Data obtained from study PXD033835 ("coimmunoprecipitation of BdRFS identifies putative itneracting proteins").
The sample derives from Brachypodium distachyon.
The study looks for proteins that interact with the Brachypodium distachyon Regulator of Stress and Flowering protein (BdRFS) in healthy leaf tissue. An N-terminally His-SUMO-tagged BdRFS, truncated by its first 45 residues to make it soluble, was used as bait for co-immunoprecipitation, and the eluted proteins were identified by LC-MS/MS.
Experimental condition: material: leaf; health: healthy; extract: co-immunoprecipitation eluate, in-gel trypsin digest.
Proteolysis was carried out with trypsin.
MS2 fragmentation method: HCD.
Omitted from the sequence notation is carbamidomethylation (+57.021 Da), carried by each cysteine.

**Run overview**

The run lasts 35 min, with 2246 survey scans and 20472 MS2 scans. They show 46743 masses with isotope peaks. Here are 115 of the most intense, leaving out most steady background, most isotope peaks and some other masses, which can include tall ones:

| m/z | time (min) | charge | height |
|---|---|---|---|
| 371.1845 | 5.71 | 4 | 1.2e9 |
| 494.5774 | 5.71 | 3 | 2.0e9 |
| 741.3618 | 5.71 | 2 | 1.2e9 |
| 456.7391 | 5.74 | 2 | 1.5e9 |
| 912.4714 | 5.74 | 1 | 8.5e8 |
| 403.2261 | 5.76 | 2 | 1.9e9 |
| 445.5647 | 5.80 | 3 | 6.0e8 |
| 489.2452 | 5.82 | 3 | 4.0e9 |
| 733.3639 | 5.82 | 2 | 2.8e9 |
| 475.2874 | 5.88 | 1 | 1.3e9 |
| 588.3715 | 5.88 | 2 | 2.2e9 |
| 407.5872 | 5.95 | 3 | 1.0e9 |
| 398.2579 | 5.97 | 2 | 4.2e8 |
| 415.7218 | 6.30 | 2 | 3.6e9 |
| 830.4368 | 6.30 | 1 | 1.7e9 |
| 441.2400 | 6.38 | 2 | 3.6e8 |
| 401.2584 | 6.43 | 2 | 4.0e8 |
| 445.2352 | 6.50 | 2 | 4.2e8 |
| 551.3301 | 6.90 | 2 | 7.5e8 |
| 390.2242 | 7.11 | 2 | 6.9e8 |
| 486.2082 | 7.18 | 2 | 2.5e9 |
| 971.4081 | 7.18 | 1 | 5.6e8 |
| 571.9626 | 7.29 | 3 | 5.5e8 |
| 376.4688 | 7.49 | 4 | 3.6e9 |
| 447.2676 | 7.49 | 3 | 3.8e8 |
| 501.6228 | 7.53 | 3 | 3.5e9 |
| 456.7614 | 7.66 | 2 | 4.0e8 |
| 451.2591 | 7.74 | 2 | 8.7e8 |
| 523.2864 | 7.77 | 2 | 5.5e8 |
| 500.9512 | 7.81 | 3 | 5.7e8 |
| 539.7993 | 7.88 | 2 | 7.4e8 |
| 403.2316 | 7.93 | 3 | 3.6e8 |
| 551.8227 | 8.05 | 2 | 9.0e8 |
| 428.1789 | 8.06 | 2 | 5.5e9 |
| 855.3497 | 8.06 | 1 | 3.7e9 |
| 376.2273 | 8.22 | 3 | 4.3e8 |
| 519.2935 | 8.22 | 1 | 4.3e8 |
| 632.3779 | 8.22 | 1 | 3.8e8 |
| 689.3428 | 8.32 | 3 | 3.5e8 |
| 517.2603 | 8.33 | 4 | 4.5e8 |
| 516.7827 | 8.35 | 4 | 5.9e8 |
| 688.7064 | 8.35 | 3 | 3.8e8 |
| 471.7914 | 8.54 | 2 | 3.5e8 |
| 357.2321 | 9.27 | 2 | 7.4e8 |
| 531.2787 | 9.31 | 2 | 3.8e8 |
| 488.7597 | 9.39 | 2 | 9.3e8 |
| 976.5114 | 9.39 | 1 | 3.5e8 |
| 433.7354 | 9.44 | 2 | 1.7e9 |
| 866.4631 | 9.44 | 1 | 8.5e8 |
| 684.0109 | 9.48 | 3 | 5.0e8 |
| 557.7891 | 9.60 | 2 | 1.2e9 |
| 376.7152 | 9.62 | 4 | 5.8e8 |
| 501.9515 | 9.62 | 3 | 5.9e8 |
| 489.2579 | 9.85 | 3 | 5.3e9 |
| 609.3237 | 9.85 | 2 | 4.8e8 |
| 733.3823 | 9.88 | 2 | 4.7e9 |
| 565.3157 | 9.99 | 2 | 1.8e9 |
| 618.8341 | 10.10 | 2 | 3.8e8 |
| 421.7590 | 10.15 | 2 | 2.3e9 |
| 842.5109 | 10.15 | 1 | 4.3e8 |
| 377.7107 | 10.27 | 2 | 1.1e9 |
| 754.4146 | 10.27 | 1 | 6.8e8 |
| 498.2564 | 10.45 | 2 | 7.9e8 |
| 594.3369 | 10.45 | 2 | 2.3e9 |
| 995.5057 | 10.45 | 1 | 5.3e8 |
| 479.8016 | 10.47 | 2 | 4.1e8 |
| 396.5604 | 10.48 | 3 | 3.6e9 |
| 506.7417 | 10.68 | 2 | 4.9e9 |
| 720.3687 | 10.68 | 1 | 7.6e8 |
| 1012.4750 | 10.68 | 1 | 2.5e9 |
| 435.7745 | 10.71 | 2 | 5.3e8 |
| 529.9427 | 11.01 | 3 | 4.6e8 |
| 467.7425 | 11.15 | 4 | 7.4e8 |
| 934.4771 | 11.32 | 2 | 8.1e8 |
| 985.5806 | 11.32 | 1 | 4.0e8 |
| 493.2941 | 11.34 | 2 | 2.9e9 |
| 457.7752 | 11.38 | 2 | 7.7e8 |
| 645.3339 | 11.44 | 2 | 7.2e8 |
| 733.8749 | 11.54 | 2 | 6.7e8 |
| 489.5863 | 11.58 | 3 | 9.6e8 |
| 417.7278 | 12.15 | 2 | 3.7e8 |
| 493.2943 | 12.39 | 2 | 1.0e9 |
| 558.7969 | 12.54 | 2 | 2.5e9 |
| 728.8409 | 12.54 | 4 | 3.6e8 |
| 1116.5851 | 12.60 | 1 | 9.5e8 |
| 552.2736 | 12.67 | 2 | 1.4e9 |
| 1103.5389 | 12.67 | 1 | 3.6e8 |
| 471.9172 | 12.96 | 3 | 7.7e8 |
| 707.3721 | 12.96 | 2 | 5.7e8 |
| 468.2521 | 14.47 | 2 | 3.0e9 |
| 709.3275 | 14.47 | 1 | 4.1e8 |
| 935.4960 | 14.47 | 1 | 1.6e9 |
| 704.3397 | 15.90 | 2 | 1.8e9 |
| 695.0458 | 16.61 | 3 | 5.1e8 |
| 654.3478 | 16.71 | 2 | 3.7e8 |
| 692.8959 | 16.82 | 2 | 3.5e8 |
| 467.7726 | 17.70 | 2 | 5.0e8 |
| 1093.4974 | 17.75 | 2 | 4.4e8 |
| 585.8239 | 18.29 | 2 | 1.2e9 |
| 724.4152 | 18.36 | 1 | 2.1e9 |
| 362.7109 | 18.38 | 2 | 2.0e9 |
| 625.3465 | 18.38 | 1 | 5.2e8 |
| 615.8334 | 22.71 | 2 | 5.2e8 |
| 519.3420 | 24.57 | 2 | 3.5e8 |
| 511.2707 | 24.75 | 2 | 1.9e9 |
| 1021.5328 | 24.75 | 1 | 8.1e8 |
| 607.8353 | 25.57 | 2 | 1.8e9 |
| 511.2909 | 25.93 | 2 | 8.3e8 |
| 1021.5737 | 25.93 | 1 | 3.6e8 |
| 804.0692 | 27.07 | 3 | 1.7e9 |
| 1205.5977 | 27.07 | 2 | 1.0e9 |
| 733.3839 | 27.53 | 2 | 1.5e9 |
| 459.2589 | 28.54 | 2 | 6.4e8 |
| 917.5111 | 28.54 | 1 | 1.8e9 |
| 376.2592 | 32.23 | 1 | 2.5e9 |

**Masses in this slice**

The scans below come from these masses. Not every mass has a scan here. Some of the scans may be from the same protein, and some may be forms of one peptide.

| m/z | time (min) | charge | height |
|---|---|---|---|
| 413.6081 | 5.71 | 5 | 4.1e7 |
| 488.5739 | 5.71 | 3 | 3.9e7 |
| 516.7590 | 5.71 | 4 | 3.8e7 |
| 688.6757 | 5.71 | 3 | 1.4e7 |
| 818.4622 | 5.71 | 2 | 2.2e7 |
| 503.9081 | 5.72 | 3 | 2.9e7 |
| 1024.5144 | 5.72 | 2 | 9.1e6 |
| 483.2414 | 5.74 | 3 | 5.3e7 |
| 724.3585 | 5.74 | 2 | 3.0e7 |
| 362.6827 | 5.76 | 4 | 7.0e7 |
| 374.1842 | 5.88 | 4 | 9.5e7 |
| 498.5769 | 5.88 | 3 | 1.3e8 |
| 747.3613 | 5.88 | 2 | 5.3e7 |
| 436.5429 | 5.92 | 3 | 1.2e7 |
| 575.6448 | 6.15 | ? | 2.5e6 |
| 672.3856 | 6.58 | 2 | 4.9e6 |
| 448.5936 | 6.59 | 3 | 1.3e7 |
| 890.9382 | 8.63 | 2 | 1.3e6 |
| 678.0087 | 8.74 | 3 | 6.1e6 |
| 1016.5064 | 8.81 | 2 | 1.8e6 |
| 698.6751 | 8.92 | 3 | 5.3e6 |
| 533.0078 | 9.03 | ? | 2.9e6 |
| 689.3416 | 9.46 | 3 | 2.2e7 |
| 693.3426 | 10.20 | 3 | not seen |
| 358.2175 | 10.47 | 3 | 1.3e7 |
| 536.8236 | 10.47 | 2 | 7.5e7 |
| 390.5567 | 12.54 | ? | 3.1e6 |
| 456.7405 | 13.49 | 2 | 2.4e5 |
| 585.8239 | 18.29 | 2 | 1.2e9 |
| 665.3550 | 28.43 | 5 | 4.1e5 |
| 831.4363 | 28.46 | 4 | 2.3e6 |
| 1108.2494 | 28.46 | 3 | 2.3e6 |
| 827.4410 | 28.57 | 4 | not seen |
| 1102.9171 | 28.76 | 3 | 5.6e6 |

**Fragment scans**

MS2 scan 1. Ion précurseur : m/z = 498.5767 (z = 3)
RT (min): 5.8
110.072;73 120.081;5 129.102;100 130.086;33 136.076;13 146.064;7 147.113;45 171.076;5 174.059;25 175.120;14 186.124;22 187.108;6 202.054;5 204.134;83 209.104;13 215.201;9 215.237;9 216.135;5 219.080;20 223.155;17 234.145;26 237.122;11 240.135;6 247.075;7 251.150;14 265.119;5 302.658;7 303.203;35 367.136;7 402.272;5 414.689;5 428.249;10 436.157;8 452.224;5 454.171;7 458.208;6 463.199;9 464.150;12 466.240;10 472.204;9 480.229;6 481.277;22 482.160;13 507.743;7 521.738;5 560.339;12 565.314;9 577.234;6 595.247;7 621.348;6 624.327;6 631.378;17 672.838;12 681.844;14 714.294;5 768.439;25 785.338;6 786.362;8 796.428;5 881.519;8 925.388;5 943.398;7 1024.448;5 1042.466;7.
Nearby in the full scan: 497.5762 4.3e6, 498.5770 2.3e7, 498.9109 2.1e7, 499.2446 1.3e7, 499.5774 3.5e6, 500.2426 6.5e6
Annotation:
mz,ion
147.11,y1 +K
204.13,y2 +G
303.20,y3 +V
402.27,y4 +V
560.34,y6 +GT
631.38,y7 +A
768.44,y8 +H
881.52,y9 +I
624.33,y13^2+
681.84,y14^2+ +S(+27.99)
247.08,b2 +MS(+27.99)
129.10,y1-H2O
130.09,y1-NH3
186.12,y2-H2O
187.11,y2-NH3
672.84,y14-H2O^2+
219.08,a2
209.10,internal HA
223.16,internal HI-CO
251.15,internal HI
367.14,internal GGDH
110.07,immonium H
Possible peptides:
1. MS(+27.99)GGDHIHAGTVVGK	0.85
2. something else	0.15

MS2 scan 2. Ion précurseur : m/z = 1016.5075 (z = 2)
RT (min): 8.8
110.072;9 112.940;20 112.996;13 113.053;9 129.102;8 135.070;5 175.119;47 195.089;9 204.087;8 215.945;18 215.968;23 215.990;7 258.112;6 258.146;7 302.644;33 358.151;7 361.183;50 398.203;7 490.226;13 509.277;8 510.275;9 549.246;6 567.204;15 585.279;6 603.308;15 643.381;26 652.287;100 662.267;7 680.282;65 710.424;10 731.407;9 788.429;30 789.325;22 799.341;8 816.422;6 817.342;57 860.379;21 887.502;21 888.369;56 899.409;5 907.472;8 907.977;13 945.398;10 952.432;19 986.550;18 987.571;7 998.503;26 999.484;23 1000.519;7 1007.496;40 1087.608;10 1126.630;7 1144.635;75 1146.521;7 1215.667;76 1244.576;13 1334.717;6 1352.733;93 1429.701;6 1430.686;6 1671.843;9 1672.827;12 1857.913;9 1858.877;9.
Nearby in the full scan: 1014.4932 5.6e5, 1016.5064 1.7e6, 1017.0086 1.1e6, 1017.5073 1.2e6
Annotation:
mz,ion
175.12,y1 +R
361.18,y3 +GE
490.23,y4 +E
603.31,y5 +L
731.41,y6 +K
788.43,y7 +G
887.50,y8 +V
986.55,y9 +V
1087.61,y10 +T
1144.64,y11 +G
1215.67,y12 +A
1352.73,y13 +H
907.47,y18^2+
567.20,b6
680.28,b7 +I
817.34,b8 +H
888.37,b9 +A
945.40,b10 +G
1244.58,b13 +TVV
1429.70,b15 +GK
1671.84,b17 +LE
1857.91,b19 +GE
1126.63,y11-H2O
1334.72,y13-H2O
662.27,b7-H2O
799.34,b8-H2O
652.29,a7
860.38,a9
1007.50,prec-H2O^2+
258.15,internal GTV
110.07,immonium H
907.98,y18^2+ M+1
Possible peptides:
1. MSGGD(-18.01)HIHAGTVVGKLEGER	0.80
2. MS(-18.01)GGDHIHAGTVVGKLEGER	0.05
3. something else	0.15
The site of the modification is ambiguous.

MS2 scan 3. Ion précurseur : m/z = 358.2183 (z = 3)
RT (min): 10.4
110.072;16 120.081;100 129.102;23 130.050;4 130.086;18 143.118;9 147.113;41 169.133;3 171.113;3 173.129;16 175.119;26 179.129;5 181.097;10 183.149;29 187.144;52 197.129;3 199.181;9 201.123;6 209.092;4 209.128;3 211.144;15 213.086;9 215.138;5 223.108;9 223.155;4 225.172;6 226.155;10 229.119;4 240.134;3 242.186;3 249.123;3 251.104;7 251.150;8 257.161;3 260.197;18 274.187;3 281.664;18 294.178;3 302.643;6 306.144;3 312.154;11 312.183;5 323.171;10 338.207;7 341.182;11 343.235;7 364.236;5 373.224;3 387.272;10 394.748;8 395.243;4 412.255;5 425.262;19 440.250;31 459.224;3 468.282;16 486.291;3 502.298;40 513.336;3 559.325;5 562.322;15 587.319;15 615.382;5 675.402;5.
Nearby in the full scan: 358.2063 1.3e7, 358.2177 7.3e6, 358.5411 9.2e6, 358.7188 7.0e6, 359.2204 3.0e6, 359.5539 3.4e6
Annotation:
mz,ion
175.12,y1 +R
425.26,y3 +IH
562.32,y4 +H
281.66,y4^2+
675.40,y5 +L
338.21,y5^2+
394.75,y6^2+ +L
257.16,a3
110.07,immonium H
Possible peptides:
1. NGLLLHIHR	0.99

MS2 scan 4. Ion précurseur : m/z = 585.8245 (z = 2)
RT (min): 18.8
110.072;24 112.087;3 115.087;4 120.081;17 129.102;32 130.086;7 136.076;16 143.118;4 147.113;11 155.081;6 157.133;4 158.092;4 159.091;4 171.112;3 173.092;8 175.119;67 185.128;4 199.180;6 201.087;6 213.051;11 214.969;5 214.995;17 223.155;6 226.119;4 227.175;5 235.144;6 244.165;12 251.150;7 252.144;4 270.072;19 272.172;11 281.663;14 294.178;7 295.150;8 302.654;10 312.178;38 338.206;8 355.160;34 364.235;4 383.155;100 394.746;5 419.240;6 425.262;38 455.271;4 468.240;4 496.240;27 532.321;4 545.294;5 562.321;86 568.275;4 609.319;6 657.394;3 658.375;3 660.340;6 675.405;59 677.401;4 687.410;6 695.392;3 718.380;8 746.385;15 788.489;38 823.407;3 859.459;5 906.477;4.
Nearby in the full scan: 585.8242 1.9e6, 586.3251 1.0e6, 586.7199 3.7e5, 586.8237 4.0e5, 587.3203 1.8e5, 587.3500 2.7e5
Compared with scan 3, the neutral mass is about 98.00 Da heavier. The peaks in common include that scan's y1, y3, y4, y5, y5^2+ and y6^2+.
Annotation:
mz,ion
175.12,y1 +R
312.18,y2 +H
425.26,y3 +I
562.32,y4 +H
675.41,y5 +L
338.21,y5^2+
788.49,y6 +L
394.75,y6^2+
213.05,b2 +DN(-17.03)
270.07,b3 +G
383.16,b4 +L
496.24,b5 +L
609.32,b6 +L
746.39,b7 +H
859.46,b8 +I
158.09,y1-NH3
295.15,y2-NH3
545.29,y4-NH3
658.38,y5-NH3
355.16,a4
143.12,internal GL-CO
171.11,internal GL
199.18,internal LL-CO
223.16,internal LH-CO
227.18,internal LL
251.15,internal LH
364.24,internal LLH
110.07,immonium H
112.09,immonium R-NH3
Possible peptides:
1. DN(-17.03)GLLLHIHR	0.70
2. something else	0.30

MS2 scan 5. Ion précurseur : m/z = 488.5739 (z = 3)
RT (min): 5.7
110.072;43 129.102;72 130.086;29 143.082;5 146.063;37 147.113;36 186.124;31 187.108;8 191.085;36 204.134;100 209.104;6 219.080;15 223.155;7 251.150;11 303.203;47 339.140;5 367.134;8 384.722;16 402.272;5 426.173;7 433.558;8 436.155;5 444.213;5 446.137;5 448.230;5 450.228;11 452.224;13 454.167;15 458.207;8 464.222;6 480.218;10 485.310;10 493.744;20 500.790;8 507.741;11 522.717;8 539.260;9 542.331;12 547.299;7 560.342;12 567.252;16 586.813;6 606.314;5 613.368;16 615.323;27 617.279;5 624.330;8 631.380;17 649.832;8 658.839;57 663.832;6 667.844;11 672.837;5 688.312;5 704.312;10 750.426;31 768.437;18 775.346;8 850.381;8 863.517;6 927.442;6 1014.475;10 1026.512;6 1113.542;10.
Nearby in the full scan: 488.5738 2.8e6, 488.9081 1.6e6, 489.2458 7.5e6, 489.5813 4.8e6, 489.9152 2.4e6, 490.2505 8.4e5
Against scan 1, this peptide measures about 30.01 Da lighter. Shared peaks include that scan's y1, y2, y3, y4, y6, y7 and y8.
Annotation:
mz,ion
147.11,y1 +K
204.13,y2 +G
303.20,y3 +V
402.27,y4 +V
560.34,y6 +GT
631.38,y7 +A
768.44,y8 +H
384.72,y8^2+
586.81,y12^2+
615.32,y13^2+ +G
658.84,y14^2+ +S
446.14,b5
129.10,y1-H2O
130.09,y1-NH3
186.12,y2-H2O
187.11,y2-NH3
485.31,y5-H2O
542.33,y6-H2O
613.37,y7-H2O
750.43,y8-H2O
863.52,y9-H2O
500.79,y10-H2O^2+
606.31,y13-H2O^2+
649.83,y14-H2O^2+
522.72,b11-H2O^2+
209.10,internal HA
223.16,internal HI-CO
251.15,internal HI
110.07,immonium H
Possible peptides:
1. M(+15.99)SGGD(-18.01)HIHAGTVVGK	0.55
2. something else	0.45

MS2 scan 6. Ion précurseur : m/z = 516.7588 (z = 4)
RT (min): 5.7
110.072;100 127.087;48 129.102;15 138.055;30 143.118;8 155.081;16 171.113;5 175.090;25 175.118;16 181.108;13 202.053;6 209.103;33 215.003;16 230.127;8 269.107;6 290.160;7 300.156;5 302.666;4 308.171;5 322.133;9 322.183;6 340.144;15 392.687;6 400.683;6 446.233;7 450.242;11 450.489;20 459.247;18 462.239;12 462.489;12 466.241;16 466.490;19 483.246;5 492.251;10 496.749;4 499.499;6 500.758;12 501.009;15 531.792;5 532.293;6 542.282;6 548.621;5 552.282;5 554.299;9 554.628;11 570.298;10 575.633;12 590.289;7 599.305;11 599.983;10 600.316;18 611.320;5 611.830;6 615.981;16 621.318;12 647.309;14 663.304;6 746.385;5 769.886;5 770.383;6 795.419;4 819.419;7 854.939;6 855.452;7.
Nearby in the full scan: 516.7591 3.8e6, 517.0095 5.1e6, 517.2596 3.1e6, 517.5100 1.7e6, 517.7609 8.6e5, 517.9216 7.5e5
Annotation:
mz,ion
175.12,y1 +R
322.18,y2 +F
459.25,y3 +H
230.13,y3^2+
590.29,y4 +M
647.31,y5 +G
392.69,y6^2+ +H
769.89,y12^2+
819.42,y13^2+ +V
854.94,y14^2+ +A
570.30,y14^3+
615.98,y15^3+ +H
462.24,y15^4+
492.25,b13^3+
155.08,b2-CH4SO
621.32,b6-H2O
500.76,prec-CH4SO^4+
308.17,internal HAV
110.07,immonium H
462.49,y15^4+ M+1
501.01,prec-CH4SO^4+ M+1
770.38,y12^2+ M+1
Possible peptides:
1. AM(+15.99)HAVIDRQKNHGMHFR	0.98

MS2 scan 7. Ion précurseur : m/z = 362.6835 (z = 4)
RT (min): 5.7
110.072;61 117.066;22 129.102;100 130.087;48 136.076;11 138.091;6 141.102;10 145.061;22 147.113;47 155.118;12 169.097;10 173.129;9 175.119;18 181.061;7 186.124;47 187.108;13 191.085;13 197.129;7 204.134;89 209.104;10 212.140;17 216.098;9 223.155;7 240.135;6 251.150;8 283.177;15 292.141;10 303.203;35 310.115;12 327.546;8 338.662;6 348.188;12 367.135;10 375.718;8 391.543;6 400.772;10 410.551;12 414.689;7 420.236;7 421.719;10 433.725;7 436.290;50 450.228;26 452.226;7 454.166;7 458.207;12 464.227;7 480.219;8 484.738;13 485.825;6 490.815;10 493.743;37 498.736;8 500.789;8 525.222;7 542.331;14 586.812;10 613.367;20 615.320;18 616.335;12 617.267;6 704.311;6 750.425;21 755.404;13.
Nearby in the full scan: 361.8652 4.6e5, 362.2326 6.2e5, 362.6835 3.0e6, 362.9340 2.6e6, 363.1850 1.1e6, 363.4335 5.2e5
Compared with scan 1, the neutral mass is about 46.00 Da lighter. Recurring here: scan 1's y1, y2 and y3.
Annotation:
mz,ion
147.11,y1 +K
204.13,y2 +G
303.20,y3 +V
542.33,y6 +GT(-18.01)V
613.37,y7 +A
750.43,y8 +H
375.72,y8^2+
500.79,y10^2+ +HI
586.81,y12^2+ +GD
391.54,y12^3+
615.32,y13^2+ +G
410.55,y13^3+
129.10,y1-H2O
130.09,y1-NH3
186.12,y2-H2O
187.11,y2-NH3
191.09,a2
240.14,internal GT(-18.01)V
310.12,internal GDH
367.14,internal GGDH
110.07,immonium H
Possible peptides:
1. MSGGDHIHAGT(-18.01)VVGK	0.85
2. something else	0.15

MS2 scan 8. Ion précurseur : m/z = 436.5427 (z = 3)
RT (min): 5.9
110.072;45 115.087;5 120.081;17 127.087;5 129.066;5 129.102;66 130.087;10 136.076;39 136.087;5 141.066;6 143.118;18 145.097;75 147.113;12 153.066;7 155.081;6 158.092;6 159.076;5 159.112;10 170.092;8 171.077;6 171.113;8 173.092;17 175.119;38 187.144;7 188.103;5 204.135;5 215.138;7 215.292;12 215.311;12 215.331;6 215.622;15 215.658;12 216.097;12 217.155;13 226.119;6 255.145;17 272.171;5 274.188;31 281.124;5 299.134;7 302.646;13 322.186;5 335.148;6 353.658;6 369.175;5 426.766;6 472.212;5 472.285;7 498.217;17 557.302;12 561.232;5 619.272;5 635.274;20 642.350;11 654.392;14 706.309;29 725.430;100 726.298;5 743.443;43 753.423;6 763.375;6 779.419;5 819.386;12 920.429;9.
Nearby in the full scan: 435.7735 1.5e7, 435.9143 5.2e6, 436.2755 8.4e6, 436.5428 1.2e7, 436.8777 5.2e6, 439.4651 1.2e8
Annotation:
mz,ion
175.12,y1 +R
335.15,y2 +C
498.22,y3 +Y
635.27,y4 +H
706.31,y5 +A
353.66,y5^2+
819.39,y6 +L
920.43,y7 +T
173.09,b2 +TA
158.09,y1-NH3
155.08,b2-H2O
472.21,b5-NH3
145.10,a2
322.19,internal LAH
110.07,immonium H
136.08,immonium Y
Possible peptides:
1. TANTTLAHYCR	0.99

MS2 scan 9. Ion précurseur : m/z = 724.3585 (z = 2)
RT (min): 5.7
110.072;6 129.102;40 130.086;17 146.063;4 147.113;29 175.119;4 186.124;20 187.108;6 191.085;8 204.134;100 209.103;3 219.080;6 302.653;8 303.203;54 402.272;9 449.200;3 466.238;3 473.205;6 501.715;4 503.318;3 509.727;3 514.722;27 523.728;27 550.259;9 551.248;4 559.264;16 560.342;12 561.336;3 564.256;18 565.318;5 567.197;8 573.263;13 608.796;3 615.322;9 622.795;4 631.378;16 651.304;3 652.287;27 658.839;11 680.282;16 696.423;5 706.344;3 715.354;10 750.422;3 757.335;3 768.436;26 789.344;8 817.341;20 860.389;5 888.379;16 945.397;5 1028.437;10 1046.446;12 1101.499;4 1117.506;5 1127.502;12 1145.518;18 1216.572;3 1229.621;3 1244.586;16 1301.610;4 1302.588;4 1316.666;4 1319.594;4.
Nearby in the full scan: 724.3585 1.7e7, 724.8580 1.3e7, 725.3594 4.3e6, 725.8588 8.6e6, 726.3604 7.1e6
Same neutral mass as scan 7, at another charge and at about the same time. A modification may sit on another residue here, which would move the fragments between the two sites. Recurring here: that scan's y1, y2, y3 and y13^2+.
Annotation:
mz,ion
147.11,y1 +K
204.13,y2 +G
303.20,y3 +V
402.27,y4 +V
503.32,y5 +T
560.34,y6 +G
631.38,y7 +A
768.44,y8 +H
615.32,y13^2+
1316.67,y14 +S
658.84,y14^2+
219.08,b2 +MS
567.20,b6
680.28,b7 +I
817.34,b8 +H
888.38,b9 +A
945.40,b10 +G
473.21,b10^2+
1046.45,b11 +T
523.73,b11^2+
1145.52,b12 +V
573.26,b12^2+
1244.59,b13 +V
622.80,b13^2+
1301.61,b14 +G
651.30,b14^2+
129.10,y1-H2O
130.09,y1-NH3
186.12,y2-H2O
187.11,y2-NH3
750.42,y8-H2O
1028.44,b11-H2O
514.72,b11-H2O^2+
1127.50,b12-H2O
564.26,b12-H2O^2+
191.09,a2
652.29,a7
789.34,a8
860.39,a9
715.35,prec-H2O^2+
209.10,internal HA
110.07,immonium H
Possible peptides:
1. MSGGD(-18.01)HIHAGTVVGK	0.85
2. something else	0.15

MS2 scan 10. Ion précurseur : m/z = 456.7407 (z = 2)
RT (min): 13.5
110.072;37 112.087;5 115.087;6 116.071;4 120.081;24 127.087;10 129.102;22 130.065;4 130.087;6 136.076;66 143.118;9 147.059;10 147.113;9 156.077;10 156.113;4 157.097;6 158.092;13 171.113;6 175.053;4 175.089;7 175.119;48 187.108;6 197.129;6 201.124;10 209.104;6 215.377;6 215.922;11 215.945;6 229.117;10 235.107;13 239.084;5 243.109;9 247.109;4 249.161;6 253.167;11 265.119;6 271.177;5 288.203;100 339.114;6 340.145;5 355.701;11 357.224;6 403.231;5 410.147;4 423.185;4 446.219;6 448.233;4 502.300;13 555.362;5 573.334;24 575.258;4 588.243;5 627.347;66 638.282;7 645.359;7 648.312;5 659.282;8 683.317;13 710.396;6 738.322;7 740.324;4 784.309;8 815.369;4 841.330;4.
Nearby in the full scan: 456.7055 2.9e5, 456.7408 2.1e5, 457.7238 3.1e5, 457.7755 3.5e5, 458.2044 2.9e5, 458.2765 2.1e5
Annotation:
mz,ion
175.12,y1 +R
403.23,y3 +ID
502.30,y4 +V
573.33,y5 +A
710.40,y6 +H
355.70,y6^2+
340.15,b3 +AMH
158.09,y1-NH3
175.09,a2
448.23,prec-NH3^2+
110.07,immonium H
112.09,immonium R-NH3
Possible peptides:
1. AMHAVIDR	0.95

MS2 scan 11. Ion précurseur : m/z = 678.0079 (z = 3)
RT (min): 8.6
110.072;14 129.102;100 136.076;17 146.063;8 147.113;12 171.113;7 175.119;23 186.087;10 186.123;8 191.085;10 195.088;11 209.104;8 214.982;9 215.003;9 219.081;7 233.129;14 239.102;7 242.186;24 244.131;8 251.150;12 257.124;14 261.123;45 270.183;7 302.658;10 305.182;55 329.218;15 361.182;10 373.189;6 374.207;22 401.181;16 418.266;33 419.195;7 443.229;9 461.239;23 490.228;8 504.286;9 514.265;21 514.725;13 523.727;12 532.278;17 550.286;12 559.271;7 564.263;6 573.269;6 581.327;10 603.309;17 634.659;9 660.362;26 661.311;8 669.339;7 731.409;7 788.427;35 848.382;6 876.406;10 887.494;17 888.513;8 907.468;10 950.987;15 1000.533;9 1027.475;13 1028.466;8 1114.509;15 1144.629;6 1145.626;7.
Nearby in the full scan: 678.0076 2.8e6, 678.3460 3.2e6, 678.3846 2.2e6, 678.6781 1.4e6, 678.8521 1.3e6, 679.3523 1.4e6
Against scan 7, the neutral mass is about 584.30 Da heavier. Moved by the same mass, divided by the ion's charge: scan 7's y1 to 731.41 (y6 here), y2 to 788.43 (y7 here), y3 to 887.49 (y8 here), y13^2+ to 907.47 (y18^2+ here).
Annotation:
mz,ion
175.12,y1 +R
361.18,y3 +GE
490.23,y4 +E
603.31,y5 +L
731.41,y6 +K
788.43,y7 +G
887.49,y8 +V
1144.63,y11 +GTV
907.47,y18^2+
950.99,y19^2+ +S
219.08,b2 +MS
523.73,b11^2+
573.27,b12^2+ +V
514.73,b11-H2O^2+
564.26,b12-H2O^2+
191.09,a2
110.07,immonium H
1145.63,y11 M+1
Possible peptides:
1. MSGGD(-18.01)HIHAGTVVGKLEGER	0.75
2. something else	0.25

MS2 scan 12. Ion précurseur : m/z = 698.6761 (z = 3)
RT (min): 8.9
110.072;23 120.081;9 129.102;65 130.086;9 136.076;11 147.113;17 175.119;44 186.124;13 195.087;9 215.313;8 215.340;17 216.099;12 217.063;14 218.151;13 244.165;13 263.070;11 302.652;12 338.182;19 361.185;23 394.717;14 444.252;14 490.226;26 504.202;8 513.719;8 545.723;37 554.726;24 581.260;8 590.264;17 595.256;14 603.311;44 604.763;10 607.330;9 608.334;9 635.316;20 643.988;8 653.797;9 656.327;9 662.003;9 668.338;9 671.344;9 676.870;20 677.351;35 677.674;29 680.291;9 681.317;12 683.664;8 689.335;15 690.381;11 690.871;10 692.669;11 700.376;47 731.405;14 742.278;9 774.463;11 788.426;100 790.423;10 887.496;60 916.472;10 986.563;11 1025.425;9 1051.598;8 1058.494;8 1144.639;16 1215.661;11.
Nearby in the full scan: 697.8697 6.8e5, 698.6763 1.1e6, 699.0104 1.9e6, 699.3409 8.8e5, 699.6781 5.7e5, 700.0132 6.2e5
Annotation:
mz,ion
175.12,y1 +R
361.19,y3 +GE
490.23,y4 +E
603.31,y5 +L
731.41,y6 +K
788.43,y7 +G
394.72,y7^2+
887.50,y8 +V
444.25,y8^2+
986.56,y9 +V
1144.64,y11 +GT
1215.66,y12 +A
608.33,y12^2+
676.87,y13^2+ +H
916.47,y18^2+
263.07,b2 +M(+15.99)S(+27.99)
742.28,b7
504.20,b10^2+ +HAG
554.73,b11^2+ +T
653.80,b13^2+ +VV
545.72,b11-H2O^2+
595.26,b12-H2O^2+
692.67,prec-H2O^3+
186.12,internal GK
110.07,immonium H
Possible peptides:
1. M(+15.99)S(+27.99)GGDHIHAGTVVGKLEGER	0.80
2. (+27.99)-M(+15.99)SGGDHIHAGTVVGKLEGER	0.10
The site of the modification is ambiguous.

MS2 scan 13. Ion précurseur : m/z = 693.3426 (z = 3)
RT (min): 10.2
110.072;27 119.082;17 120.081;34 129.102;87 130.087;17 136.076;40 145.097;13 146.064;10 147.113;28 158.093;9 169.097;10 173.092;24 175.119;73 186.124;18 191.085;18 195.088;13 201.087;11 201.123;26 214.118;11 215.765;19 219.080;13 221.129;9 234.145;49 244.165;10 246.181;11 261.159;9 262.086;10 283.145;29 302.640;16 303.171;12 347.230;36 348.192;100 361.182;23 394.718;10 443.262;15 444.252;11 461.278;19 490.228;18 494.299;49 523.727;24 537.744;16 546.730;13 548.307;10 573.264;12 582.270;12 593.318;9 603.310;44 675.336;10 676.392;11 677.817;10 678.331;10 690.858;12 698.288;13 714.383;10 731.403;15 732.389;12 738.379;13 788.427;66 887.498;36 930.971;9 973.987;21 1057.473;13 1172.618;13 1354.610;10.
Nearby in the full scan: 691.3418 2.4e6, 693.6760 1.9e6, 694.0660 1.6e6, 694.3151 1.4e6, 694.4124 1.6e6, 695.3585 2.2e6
Relative to scan 1, this peptide measures about 584.30 Da heavier. Moved by the same mass, divided by the ion's charge: that scan's y1 to 731.40 (y6 here), y2 to 788.43 (y7 here), y3 to 887.50 (y8 here), y14^2+ to 973.99 (y19^2+ here).
Annotation:
mz,ion
175.12,y1 +R
361.18,y3 +GE
490.23,y4 +E
603.31,y5 +L
731.40,y6 +K
788.43,y7 +G
394.72,y7^2+
887.50,y8 +V
444.25,y8^2+
1172.62,y11 +GT(+27.99)V
690.86,y13^2+ +HA
973.99,y19^2+
219.08,b2 +MS
698.29,b7
546.73,b11^2+
158.09,y1-NH3
714.38,y6-NH3
191.09,a2
110.07,immonium H
Possible peptides:
1. MSGGDHIHAGT(+27.99)VVGKLEGER	0.85
2. something else	0.15

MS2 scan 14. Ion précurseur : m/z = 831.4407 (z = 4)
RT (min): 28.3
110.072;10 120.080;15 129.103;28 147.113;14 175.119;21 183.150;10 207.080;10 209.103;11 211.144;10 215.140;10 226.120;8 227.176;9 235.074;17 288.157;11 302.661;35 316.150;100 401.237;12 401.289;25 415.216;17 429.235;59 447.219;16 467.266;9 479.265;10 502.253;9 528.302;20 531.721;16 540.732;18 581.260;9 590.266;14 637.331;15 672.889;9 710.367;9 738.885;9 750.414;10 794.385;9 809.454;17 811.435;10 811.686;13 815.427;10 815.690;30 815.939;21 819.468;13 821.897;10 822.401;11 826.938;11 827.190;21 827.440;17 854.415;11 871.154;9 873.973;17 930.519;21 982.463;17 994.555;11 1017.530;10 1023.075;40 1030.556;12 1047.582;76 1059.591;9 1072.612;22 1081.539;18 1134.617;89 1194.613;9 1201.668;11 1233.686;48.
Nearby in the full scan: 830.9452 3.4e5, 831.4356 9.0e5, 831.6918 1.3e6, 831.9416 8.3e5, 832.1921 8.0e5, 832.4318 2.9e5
Annotation:
mz,ion
175.12,y1 +R
401.29,y3 +LL
819.47,y7
809.45,y14^2+
873.97,y15^2+ +E
930.52,y16^2+ +L
994.56,y17^2+ +K
1023.08,y18^2+ +G
1072.61,y19^2+ +V
235.07,b2 +M(+15.99)S
540.73,b11^2+
590.27,b12^2+ +V
401.24,y7-H2O^2+
531.72,b11-H2O^2+
581.26,b12-H2O^2+
207.08,a2
826.94,prec-H2O^4+
827.19,prec-NH3^4+
110.07,immonium H
120.08,immonium F
827.44,prec-NH3^4+ M+1
Possible peptides:
1. M(+15.99)SGGDHIHAGTVVGKLEGEREITLGFVDLLR	0.90
Probable co-eluting peptide: SDIIVSPSILSANFAK, 2+, precursor 831.46. Ions: y1 147.11, b3 316.15, b4 429.24, y4 479.27, b5 528.30, y6 637.33, y7 750.41, y10 1047.58, y11 1134.62, y12 1233.69

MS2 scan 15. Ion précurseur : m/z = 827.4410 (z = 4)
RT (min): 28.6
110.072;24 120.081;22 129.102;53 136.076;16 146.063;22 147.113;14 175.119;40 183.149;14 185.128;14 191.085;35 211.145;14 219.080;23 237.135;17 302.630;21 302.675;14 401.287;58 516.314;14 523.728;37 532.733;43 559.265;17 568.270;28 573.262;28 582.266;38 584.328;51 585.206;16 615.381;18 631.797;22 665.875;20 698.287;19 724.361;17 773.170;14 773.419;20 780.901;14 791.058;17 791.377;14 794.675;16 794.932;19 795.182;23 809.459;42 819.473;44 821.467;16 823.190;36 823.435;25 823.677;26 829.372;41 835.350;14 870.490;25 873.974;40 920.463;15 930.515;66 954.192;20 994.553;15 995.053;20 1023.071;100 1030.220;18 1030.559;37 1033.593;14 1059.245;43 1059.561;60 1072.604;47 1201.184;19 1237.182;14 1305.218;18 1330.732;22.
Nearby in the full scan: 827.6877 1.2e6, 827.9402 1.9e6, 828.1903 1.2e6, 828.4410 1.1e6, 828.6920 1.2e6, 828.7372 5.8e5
Compared with scan 14, this peptide measures about 16.00 Da lighter. The peaks in common include that scan's y3, y7, y14^2+, y15^2+, y16^2+, y17^2+, y18^2+ and y19^2+. Shifted by that mass, divided by the ion's charge: scan 14's b2 to 219.08, b11^2+ to 532.73, b12^2+ to 582.27.
Annotation:
mz,ion
175.12,y1 +R
401.29,y3 +LL
516.31,y4 +D
615.38,y5 +V
819.47,y7 +GF
1033.59,y9 +TL
809.46,y14^2+
873.97,y15^2+ +E
930.52,y16^2+ +L
994.55,y17^2+ +K
1023.07,y18^2+ +G
1072.60,y19^2+ +V
1201.18,y22^2+ +GTV
1305.22,y24^2+ +HA
870.49,y24^3+
1030.22,y29^3+
794.68,y30^4+ +S
219.08,b2 +MS
585.21,b6
698.29,b7 +I
835.35,b8 +H
532.73,b11^2+ +AGT
582.27,b12^2+ +V
631.80,b13^2+ +V
724.36,b15^2+ +GK
780.90,b16^2+ +L
523.73,b11-H2O^2+
573.26,b12-H2O^2+
191.09,a2
110.07,immonium H
120.08,immonium F
794.93,y30^4+ M+1
795.18,y30^4+ M+2
995.05,y17^2+ M+1
1030.56,y29^3+ M+1
Possible peptides:
1. MSGGDHIHAGTVVGKLEGEREITLGFVDLLR	0.99

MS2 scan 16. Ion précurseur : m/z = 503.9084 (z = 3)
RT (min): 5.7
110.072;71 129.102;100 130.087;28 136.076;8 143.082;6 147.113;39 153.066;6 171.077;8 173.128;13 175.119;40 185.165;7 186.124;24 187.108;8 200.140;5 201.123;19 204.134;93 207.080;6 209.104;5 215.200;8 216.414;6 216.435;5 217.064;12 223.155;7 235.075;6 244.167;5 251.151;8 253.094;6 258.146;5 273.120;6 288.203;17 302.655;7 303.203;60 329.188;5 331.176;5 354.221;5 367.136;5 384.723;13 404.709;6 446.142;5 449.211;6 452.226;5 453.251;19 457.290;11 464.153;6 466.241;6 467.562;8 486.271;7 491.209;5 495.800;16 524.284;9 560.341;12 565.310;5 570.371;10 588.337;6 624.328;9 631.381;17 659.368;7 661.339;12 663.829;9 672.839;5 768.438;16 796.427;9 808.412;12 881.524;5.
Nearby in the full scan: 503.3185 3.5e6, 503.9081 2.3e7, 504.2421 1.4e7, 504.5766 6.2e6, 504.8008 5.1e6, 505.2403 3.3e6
Compared with scan 1, the neutral mass is about 16.00 Da heavier. Shared peaks include scan 1's y1, y2, y3, y6, y7, y8, y9 and y13^2+.
Annotation:
mz,ion
147.11,y1 +K
204.13,y2 +G
303.20,y3 +V
560.34,y6 +GTV
631.38,y7 +A
768.44,y8 +H
384.72,y8^2+
881.52,y9 +I
624.33,y13^2+
129.10,y1-H2O
130.09,y1-NH3
186.12,y2-H2O
187.11,y2-NH3
672.84,y14-H2O^2+
235.08,a2
173.13,internal TV-CO
201.12,internal TV
209.10,internal HA
223.16,internal HI-CO
251.15,internal HI
253.09,internal DH
258.15,internal GTV
367.14,internal GGDH
110.07,immonium H
Possible peptides:
1. M(+15.99)S(+27.99)GGDHIHAGTVVGK	0.60
2. (+27.99)-M(+15.99)SGGDHIHAGTVVGK	0.10
3. something else	0.30
The site of the modification is ambiguous.

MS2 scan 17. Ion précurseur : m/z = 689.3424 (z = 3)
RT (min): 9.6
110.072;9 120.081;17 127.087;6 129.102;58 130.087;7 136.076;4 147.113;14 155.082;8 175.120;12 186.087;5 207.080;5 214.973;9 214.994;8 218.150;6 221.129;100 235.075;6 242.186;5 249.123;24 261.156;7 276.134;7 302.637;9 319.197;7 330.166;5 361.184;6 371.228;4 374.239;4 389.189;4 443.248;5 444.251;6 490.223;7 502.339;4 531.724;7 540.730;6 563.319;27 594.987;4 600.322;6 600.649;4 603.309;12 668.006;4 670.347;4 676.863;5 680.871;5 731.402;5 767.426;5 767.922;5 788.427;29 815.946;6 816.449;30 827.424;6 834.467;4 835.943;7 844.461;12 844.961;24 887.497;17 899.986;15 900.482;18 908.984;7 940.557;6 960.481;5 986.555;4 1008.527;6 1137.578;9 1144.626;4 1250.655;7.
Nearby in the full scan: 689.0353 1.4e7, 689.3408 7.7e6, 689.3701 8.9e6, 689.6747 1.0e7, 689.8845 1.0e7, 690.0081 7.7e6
Relative to scan 14, this peptide measures about 1256.73 Da lighter. The peaks in common include scan 14's b2, b11^2+ and y1. Shifted by that mass, divided by the ion's charge: scan 14's y19^2+ to 444.25 (y8^2+ here).
Annotation:
mz,ion
175.12,y1 +R
361.18,y3 +GE
490.22,y4 +E
603.31,y5 +L
731.40,y6 +K
788.43,y7 +G
887.50,y8 +V
444.25,y8^2+
986.56,y9 +V
1144.63,y11 +GT
676.86,y13^2+ +HA
235.08,b2 +M(+15.99)S
540.73,b11^2+
531.72,b11-H2O^2+
207.08,a2
668.01,prec-CH4SO^3+
371.23,internal KLE
110.07,immonium H
Possible peptides:
1. M(+15.99)SGGDHIHAGTVVGKLEGER	0.99

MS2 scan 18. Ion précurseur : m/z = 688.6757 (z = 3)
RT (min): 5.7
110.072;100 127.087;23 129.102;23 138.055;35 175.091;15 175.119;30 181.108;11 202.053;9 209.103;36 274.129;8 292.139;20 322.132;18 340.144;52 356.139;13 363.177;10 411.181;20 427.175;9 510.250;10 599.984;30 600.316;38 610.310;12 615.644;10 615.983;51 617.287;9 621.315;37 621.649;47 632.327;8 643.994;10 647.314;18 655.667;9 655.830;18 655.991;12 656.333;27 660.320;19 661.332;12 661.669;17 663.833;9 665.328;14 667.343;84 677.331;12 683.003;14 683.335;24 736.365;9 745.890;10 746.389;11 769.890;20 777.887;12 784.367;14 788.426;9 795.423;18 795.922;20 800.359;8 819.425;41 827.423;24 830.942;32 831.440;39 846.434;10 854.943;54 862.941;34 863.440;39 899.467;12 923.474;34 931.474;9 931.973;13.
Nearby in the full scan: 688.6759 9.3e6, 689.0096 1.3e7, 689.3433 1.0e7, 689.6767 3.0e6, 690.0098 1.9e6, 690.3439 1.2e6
Same neutral mass as scan 6, in a different charge state and at about the same time. Shared peaks include that scan's y1, y5, y12^2+, y13^2+, y14^2+ and y15^3+.
Annotation:
mz,ion
175.12,y1 +R
647.31,y5
784.37,y6 +H
655.83,y10^2+
769.89,y12^2+ +ID
819.43,y13^2+ +V
854.94,y14^2+ +A
923.47,y15^2+ +H
615.98,y15^3+
356.14,b3 +AM(+15.99)H
427.18,b4 +A
846.43,y14-NH3^2+
292.14,b3-CH4SO
363.18,b4-CH4SO
621.32,b6-H2O
667.34,prec-CH4SO^3+
683.00,prec-NH3^3+
110.07,immonium H
656.33,y10^2+ M+1
683.34,prec-NH3^3+ M+1
Possible peptides:
1. AM(+15.99)HAVIDRQKNHGMHFR	0.70
2. AMHAVIDRQKNHGM(+15.99)HFR	0.30
The site of the modification is ambiguous.

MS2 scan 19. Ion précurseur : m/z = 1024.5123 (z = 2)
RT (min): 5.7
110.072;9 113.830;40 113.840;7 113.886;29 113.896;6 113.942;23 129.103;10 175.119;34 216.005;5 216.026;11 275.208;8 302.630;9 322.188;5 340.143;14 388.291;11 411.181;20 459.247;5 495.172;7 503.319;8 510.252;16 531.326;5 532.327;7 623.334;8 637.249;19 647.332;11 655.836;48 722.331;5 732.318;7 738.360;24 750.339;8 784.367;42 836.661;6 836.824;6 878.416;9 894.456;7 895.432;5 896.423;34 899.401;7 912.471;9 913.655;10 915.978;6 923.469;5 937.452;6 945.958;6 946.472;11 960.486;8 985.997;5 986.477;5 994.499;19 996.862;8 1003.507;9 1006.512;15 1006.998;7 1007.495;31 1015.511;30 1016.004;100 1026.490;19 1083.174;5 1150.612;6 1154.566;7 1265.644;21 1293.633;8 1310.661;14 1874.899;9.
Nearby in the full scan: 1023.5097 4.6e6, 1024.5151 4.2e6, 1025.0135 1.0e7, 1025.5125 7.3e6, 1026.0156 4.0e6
Compared with scan 6, this peptide measures about 16.00 Da lighter. Shared peaks include that scan's y1, y2 and y3.
Annotation:
mz,ion
175.12,y1 +R
322.19,y2 +F
459.25,y3 +H
784.37,y6 +HGM
1154.57,y9 +QKN
1310.66,y10 +R
655.84,y10^2+
923.47,y15^2+
340.14,b3 +AMH
411.18,b4 +A
510.25,b5 +V
623.33,b6 +I
738.36,b7 +D
894.46,b8 +R
1150.61,b10 +QK
937.45,b16^2+
1293.63,y10-NH3
1015.51,prec-H2O^2+
1016.00,prec-NH3^2+
110.07,immonium H
Possible peptides:
1. AMHAVIDRQKNHGMHFR	0.99

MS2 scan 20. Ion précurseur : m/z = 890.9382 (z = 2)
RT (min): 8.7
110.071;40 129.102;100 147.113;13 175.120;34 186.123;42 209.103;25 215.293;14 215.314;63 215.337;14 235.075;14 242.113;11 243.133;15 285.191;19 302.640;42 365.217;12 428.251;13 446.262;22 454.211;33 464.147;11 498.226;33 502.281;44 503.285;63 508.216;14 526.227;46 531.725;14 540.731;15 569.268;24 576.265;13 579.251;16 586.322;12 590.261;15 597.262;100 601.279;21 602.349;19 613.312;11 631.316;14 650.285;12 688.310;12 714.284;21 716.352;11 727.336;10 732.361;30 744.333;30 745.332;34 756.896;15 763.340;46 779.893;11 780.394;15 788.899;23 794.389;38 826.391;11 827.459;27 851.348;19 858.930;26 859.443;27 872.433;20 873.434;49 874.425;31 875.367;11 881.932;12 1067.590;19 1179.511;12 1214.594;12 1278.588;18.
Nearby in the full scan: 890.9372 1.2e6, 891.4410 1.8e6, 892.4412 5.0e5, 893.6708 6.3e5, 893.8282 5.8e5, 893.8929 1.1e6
Compared with scan 17, the neutral mass is about 285.14 Da lighter. Shared peaks include that scan's b2 and b11^2+. Moved by the same mass: that scan's y6 to 446.26 (y4 here), y7 to 503.29 (y5 here), y8 to 602.35 (y6 here).
Annotation:
mz,ion
446.26,y4
503.29,y5 +G
602.35,y6 +V
1067.59,y11
235.08,b2 +M(+15.99)S
464.15,b5 +GGD
714.28,b7 +HI
851.35,b8 +H
540.73,b11^2+ +AGT
1179.51,b12 +V
590.26,b12^2+
1278.59,b13 +V
732.36,b15^2+ +GK
788.90,b16^2+ +L
428.25,y4-H2O
531.73,b11-H2O^2+
1214.59,b13-CH4SO
779.89,b16-H2O^2+
780.39,b16-NH3^2+
881.93,prec-H2O^2+
285.19,internal VGK
110.07,immonium H
Possible peptides:
1. M(+15.99)SGGDHIHAGTVVGKLEG	0.99

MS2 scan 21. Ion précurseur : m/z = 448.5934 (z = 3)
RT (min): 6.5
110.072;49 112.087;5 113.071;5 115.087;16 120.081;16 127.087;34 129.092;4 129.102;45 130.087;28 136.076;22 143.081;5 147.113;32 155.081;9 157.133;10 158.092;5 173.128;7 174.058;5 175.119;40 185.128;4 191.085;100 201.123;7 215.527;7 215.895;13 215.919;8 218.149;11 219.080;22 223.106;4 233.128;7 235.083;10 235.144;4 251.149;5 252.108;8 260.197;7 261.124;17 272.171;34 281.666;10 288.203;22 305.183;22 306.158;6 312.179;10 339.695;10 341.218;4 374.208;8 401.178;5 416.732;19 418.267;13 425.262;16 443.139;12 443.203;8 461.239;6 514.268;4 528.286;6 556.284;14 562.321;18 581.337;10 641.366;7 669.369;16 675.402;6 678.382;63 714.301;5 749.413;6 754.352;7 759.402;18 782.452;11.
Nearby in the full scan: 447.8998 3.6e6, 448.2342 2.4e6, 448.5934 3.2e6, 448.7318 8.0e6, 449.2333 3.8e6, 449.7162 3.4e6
Relative to scan 3, the neutral mass is about 271.13 Da heavier. Recurring here: that scan's y1, y3, y4, y4^2+ and y5.
Annotation:
mz,ion
175.12,y1 +R
312.18,y2 +H
425.26,y3 +I
562.32,y4 +H
281.67,y4^2+
675.40,y5 +L
443.20,b4
556.28,b5 +L
669.37,b6 +L
782.45,b7 +L
158.09,y1-NH3
528.29,a5
110.07,immonium H
112.09,immonium R-NH3
Possible peptides:
1. RDNGLLLHIHR	0.99

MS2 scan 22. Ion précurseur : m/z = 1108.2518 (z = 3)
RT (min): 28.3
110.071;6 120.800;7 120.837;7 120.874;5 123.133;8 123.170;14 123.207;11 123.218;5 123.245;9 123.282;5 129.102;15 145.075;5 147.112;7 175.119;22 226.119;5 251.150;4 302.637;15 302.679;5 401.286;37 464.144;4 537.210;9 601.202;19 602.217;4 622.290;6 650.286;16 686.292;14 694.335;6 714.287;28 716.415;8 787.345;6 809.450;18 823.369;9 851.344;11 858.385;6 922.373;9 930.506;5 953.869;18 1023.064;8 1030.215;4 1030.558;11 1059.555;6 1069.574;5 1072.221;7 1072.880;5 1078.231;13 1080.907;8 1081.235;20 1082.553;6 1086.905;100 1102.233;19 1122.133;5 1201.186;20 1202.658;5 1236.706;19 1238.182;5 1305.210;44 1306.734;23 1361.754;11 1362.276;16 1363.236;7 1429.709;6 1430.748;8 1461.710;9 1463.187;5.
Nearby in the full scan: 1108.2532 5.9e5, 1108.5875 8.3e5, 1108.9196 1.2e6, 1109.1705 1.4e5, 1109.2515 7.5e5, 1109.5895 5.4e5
The same neutral mass as scan 14, at another charge and at about the same time. Shared peaks include that scan's y1, y3, y14^2+, y16^2+ and y18^2+.
Annotation:
mz,ion
175.12,y1 +R
401.29,y3 +LL
716.42,y12^2+
809.45,y14^2+ +GE
930.51,y16^2+ +LE
1023.06,y18^2+ +GK
1122.13,y20^2+ +VV
1201.19,y22^2+ +GT
1236.71,y23^2+ +A
1305.21,y24^2+ +H
1361.75,y25^2+ +I
1030.22,y29^3+
464.14,b5
601.20,b6 +H
714.29,b7 +I
851.34,b8 +H
922.37,b9 +A
1461.71,b28^2+
650.29,b7-CH4SO
787.35,b8-CH4SO
858.39,b9-CH4SO
686.29,a7
1086.91,prec-CH4SO^3+
1102.23,prec-H2O^3+
110.07,immonium H
1030.56,y29^3+ M+1
Possible peptides:
1. M(+15.99)SGGDHIHAGTVVGKLEGEREITLGFVDLLR	0.90

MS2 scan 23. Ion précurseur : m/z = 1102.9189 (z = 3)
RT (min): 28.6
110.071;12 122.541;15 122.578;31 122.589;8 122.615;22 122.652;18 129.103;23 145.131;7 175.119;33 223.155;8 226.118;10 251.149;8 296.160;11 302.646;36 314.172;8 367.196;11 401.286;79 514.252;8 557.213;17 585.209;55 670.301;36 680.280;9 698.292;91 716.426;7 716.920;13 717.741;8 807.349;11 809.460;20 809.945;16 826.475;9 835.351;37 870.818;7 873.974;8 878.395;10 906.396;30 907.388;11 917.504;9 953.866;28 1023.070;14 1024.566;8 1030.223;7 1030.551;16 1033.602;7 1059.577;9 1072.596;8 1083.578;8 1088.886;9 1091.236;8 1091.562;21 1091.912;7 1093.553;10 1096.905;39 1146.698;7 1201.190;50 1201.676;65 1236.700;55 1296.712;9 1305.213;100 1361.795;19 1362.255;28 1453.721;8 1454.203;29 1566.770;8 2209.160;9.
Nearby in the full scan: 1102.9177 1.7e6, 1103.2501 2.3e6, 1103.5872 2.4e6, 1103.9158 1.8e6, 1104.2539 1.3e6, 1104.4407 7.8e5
Same neutral mass as scan 15, at another charge and at about the same time. The peaks in common include scan 15's y9, y14^2+, y15^2+, y18^2+, y19^2+, y22^2+, y24^2+ and y29^3+.
Annotation:
mz,ion
175.12,y1 +R
401.29,y3 +LL
1033.60,y9
1146.70,y10 +I
716.43,y12^2+ +RE
809.46,y14^2+ +GE
873.97,y15^2+ +E
1023.07,y18^2+ +GKL
1072.60,y19^2+ +V
1201.19,y22^2+ +GTV
1236.70,y23^2+ +A
1305.21,y24^2+ +H
1030.22,y29^3+
585.21,b6
698.29,b7 +I
835.35,b8 +H
906.40,b9 +A
1453.72,b28^2+
1296.71,y24-NH3^2+
680.28,b7-H2O
557.21,a6
670.30,a7
878.40,a9
1096.91,prec-H2O^3+
223.16,internal HI-CO
251.15,internal HI
110.07,immonium H
1030.55,y29^3+ M+1
Possible peptides:
1. MSGGDHIHAGTVVGKLEGEREITLGFVDLLR	0.90

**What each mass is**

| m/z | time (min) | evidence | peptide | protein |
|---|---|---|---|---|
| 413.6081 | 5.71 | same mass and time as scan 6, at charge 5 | AM(+15.99)HAVIDRQKNHGMHFR | rbcL |
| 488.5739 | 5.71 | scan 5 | M(+15.99)SGGD(-18.01)HIHAGTVVGK (uncertain) | rbcL, if the peptide is right |
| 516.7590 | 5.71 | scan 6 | AM(+15.99)HAVIDRQKNHGMHFR | rbcL |
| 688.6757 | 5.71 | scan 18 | AM(+15.99)HAVIDRQKNHGMHFR (site uncertain) | rbcL |
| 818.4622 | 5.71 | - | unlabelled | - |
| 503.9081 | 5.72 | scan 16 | M(+15.99)S(+27.99)GGDHIHAGTVVGK (uncertain) | rbcL, if the peptide is right |
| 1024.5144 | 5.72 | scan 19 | AMHAVIDRQKNHGMHFR | rbcL |
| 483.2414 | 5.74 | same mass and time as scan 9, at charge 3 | MSGGD(-18.01)HIHAGTVVGK | rbcL |
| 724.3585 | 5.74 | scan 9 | MSGGD(-18.01)HIHAGTVVGK | rbcL |
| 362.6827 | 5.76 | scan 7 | MSGGDHIHAGT(-18.01)VVGK | rbcL |
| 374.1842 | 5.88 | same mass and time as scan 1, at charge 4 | MS(+27.99)GGDHIHAGTVVGK | rbcL |
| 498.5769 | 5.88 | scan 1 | MS(+27.99)GGDHIHAGTVVGK | rbcL |
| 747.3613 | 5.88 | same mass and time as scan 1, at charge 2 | MS(+27.99)GGDHIHAGTVVGK | rbcL |
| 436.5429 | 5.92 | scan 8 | TANTTLAHYCR | rbcL |
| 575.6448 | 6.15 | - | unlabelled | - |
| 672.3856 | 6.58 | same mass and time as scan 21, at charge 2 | RDNGLLLHIHR | rbcL |
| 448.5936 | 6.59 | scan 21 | RDNGLLLHIHR | rbcL |
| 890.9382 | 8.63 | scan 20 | M(+15.99)SGGDHIHAGTVVGKLEG | rbcL |
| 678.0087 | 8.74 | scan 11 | MSGGD(-18.01)HIHAGTVVGKLEGER (uncertain) | rbcL, if the peptide is right |
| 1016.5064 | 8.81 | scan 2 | MSGGD(-18.01)HIHAGTVVGKLEGER (site uncertain) | rbcL |
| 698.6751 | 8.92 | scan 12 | M(+15.99)S(+27.99)GGDHIHAGTVVGKLEGER (site uncertain) | rbcL |
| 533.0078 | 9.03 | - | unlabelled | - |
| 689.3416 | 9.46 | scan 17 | M(+15.99)SGGDHIHAGTVVGKLEGER | rbcL |
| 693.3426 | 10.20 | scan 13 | MSGGDHIHAGT(+27.99)VVGKLEGER | rbcL |
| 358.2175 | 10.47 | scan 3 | NGLLLHIHR | rbcL |
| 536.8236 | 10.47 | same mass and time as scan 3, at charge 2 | NGLLLHIHR | rbcL |
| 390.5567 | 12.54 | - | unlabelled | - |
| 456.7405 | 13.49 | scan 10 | AMHAVIDR | rbcL |
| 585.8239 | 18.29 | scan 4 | DN(-17.03)GLLLHIHR (uncertain) | rbcL, if the peptide is right |
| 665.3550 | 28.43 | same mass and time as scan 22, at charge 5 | M(+15.99)SGGDHIHAGTVVGKLEGEREITLGFVDLLR | rbcL |
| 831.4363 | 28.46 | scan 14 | M(+15.99)SGGDHIHAGTVVGKLEGEREITLGFVDLLR | rbcL |
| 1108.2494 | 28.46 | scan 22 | M(+15.99)SGGDHIHAGTVVGKLEGEREITLGFVDLLR | rbcL |
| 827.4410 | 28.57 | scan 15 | MSGGDHIHAGTVVGKLEGEREITLGFVDLLR | rbcL |
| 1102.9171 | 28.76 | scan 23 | MSGGDHIHAGTVVGKLEGEREITLGFVDLLR | rbcL |

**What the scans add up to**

- Scans 1, 2, 3, 6, 7, 8, 9, 10, 12, 13, 14, 15, 17, 18, 19, 20, 21, 22 and 23: 9 peptides of Ribulose bisphosphate carboxylase large chain (rbcL, B3TN59). These scans cover residues 275-312 and 320-350 of its 476 residues. Scans 4, 5, 11 and 16 may belong here too.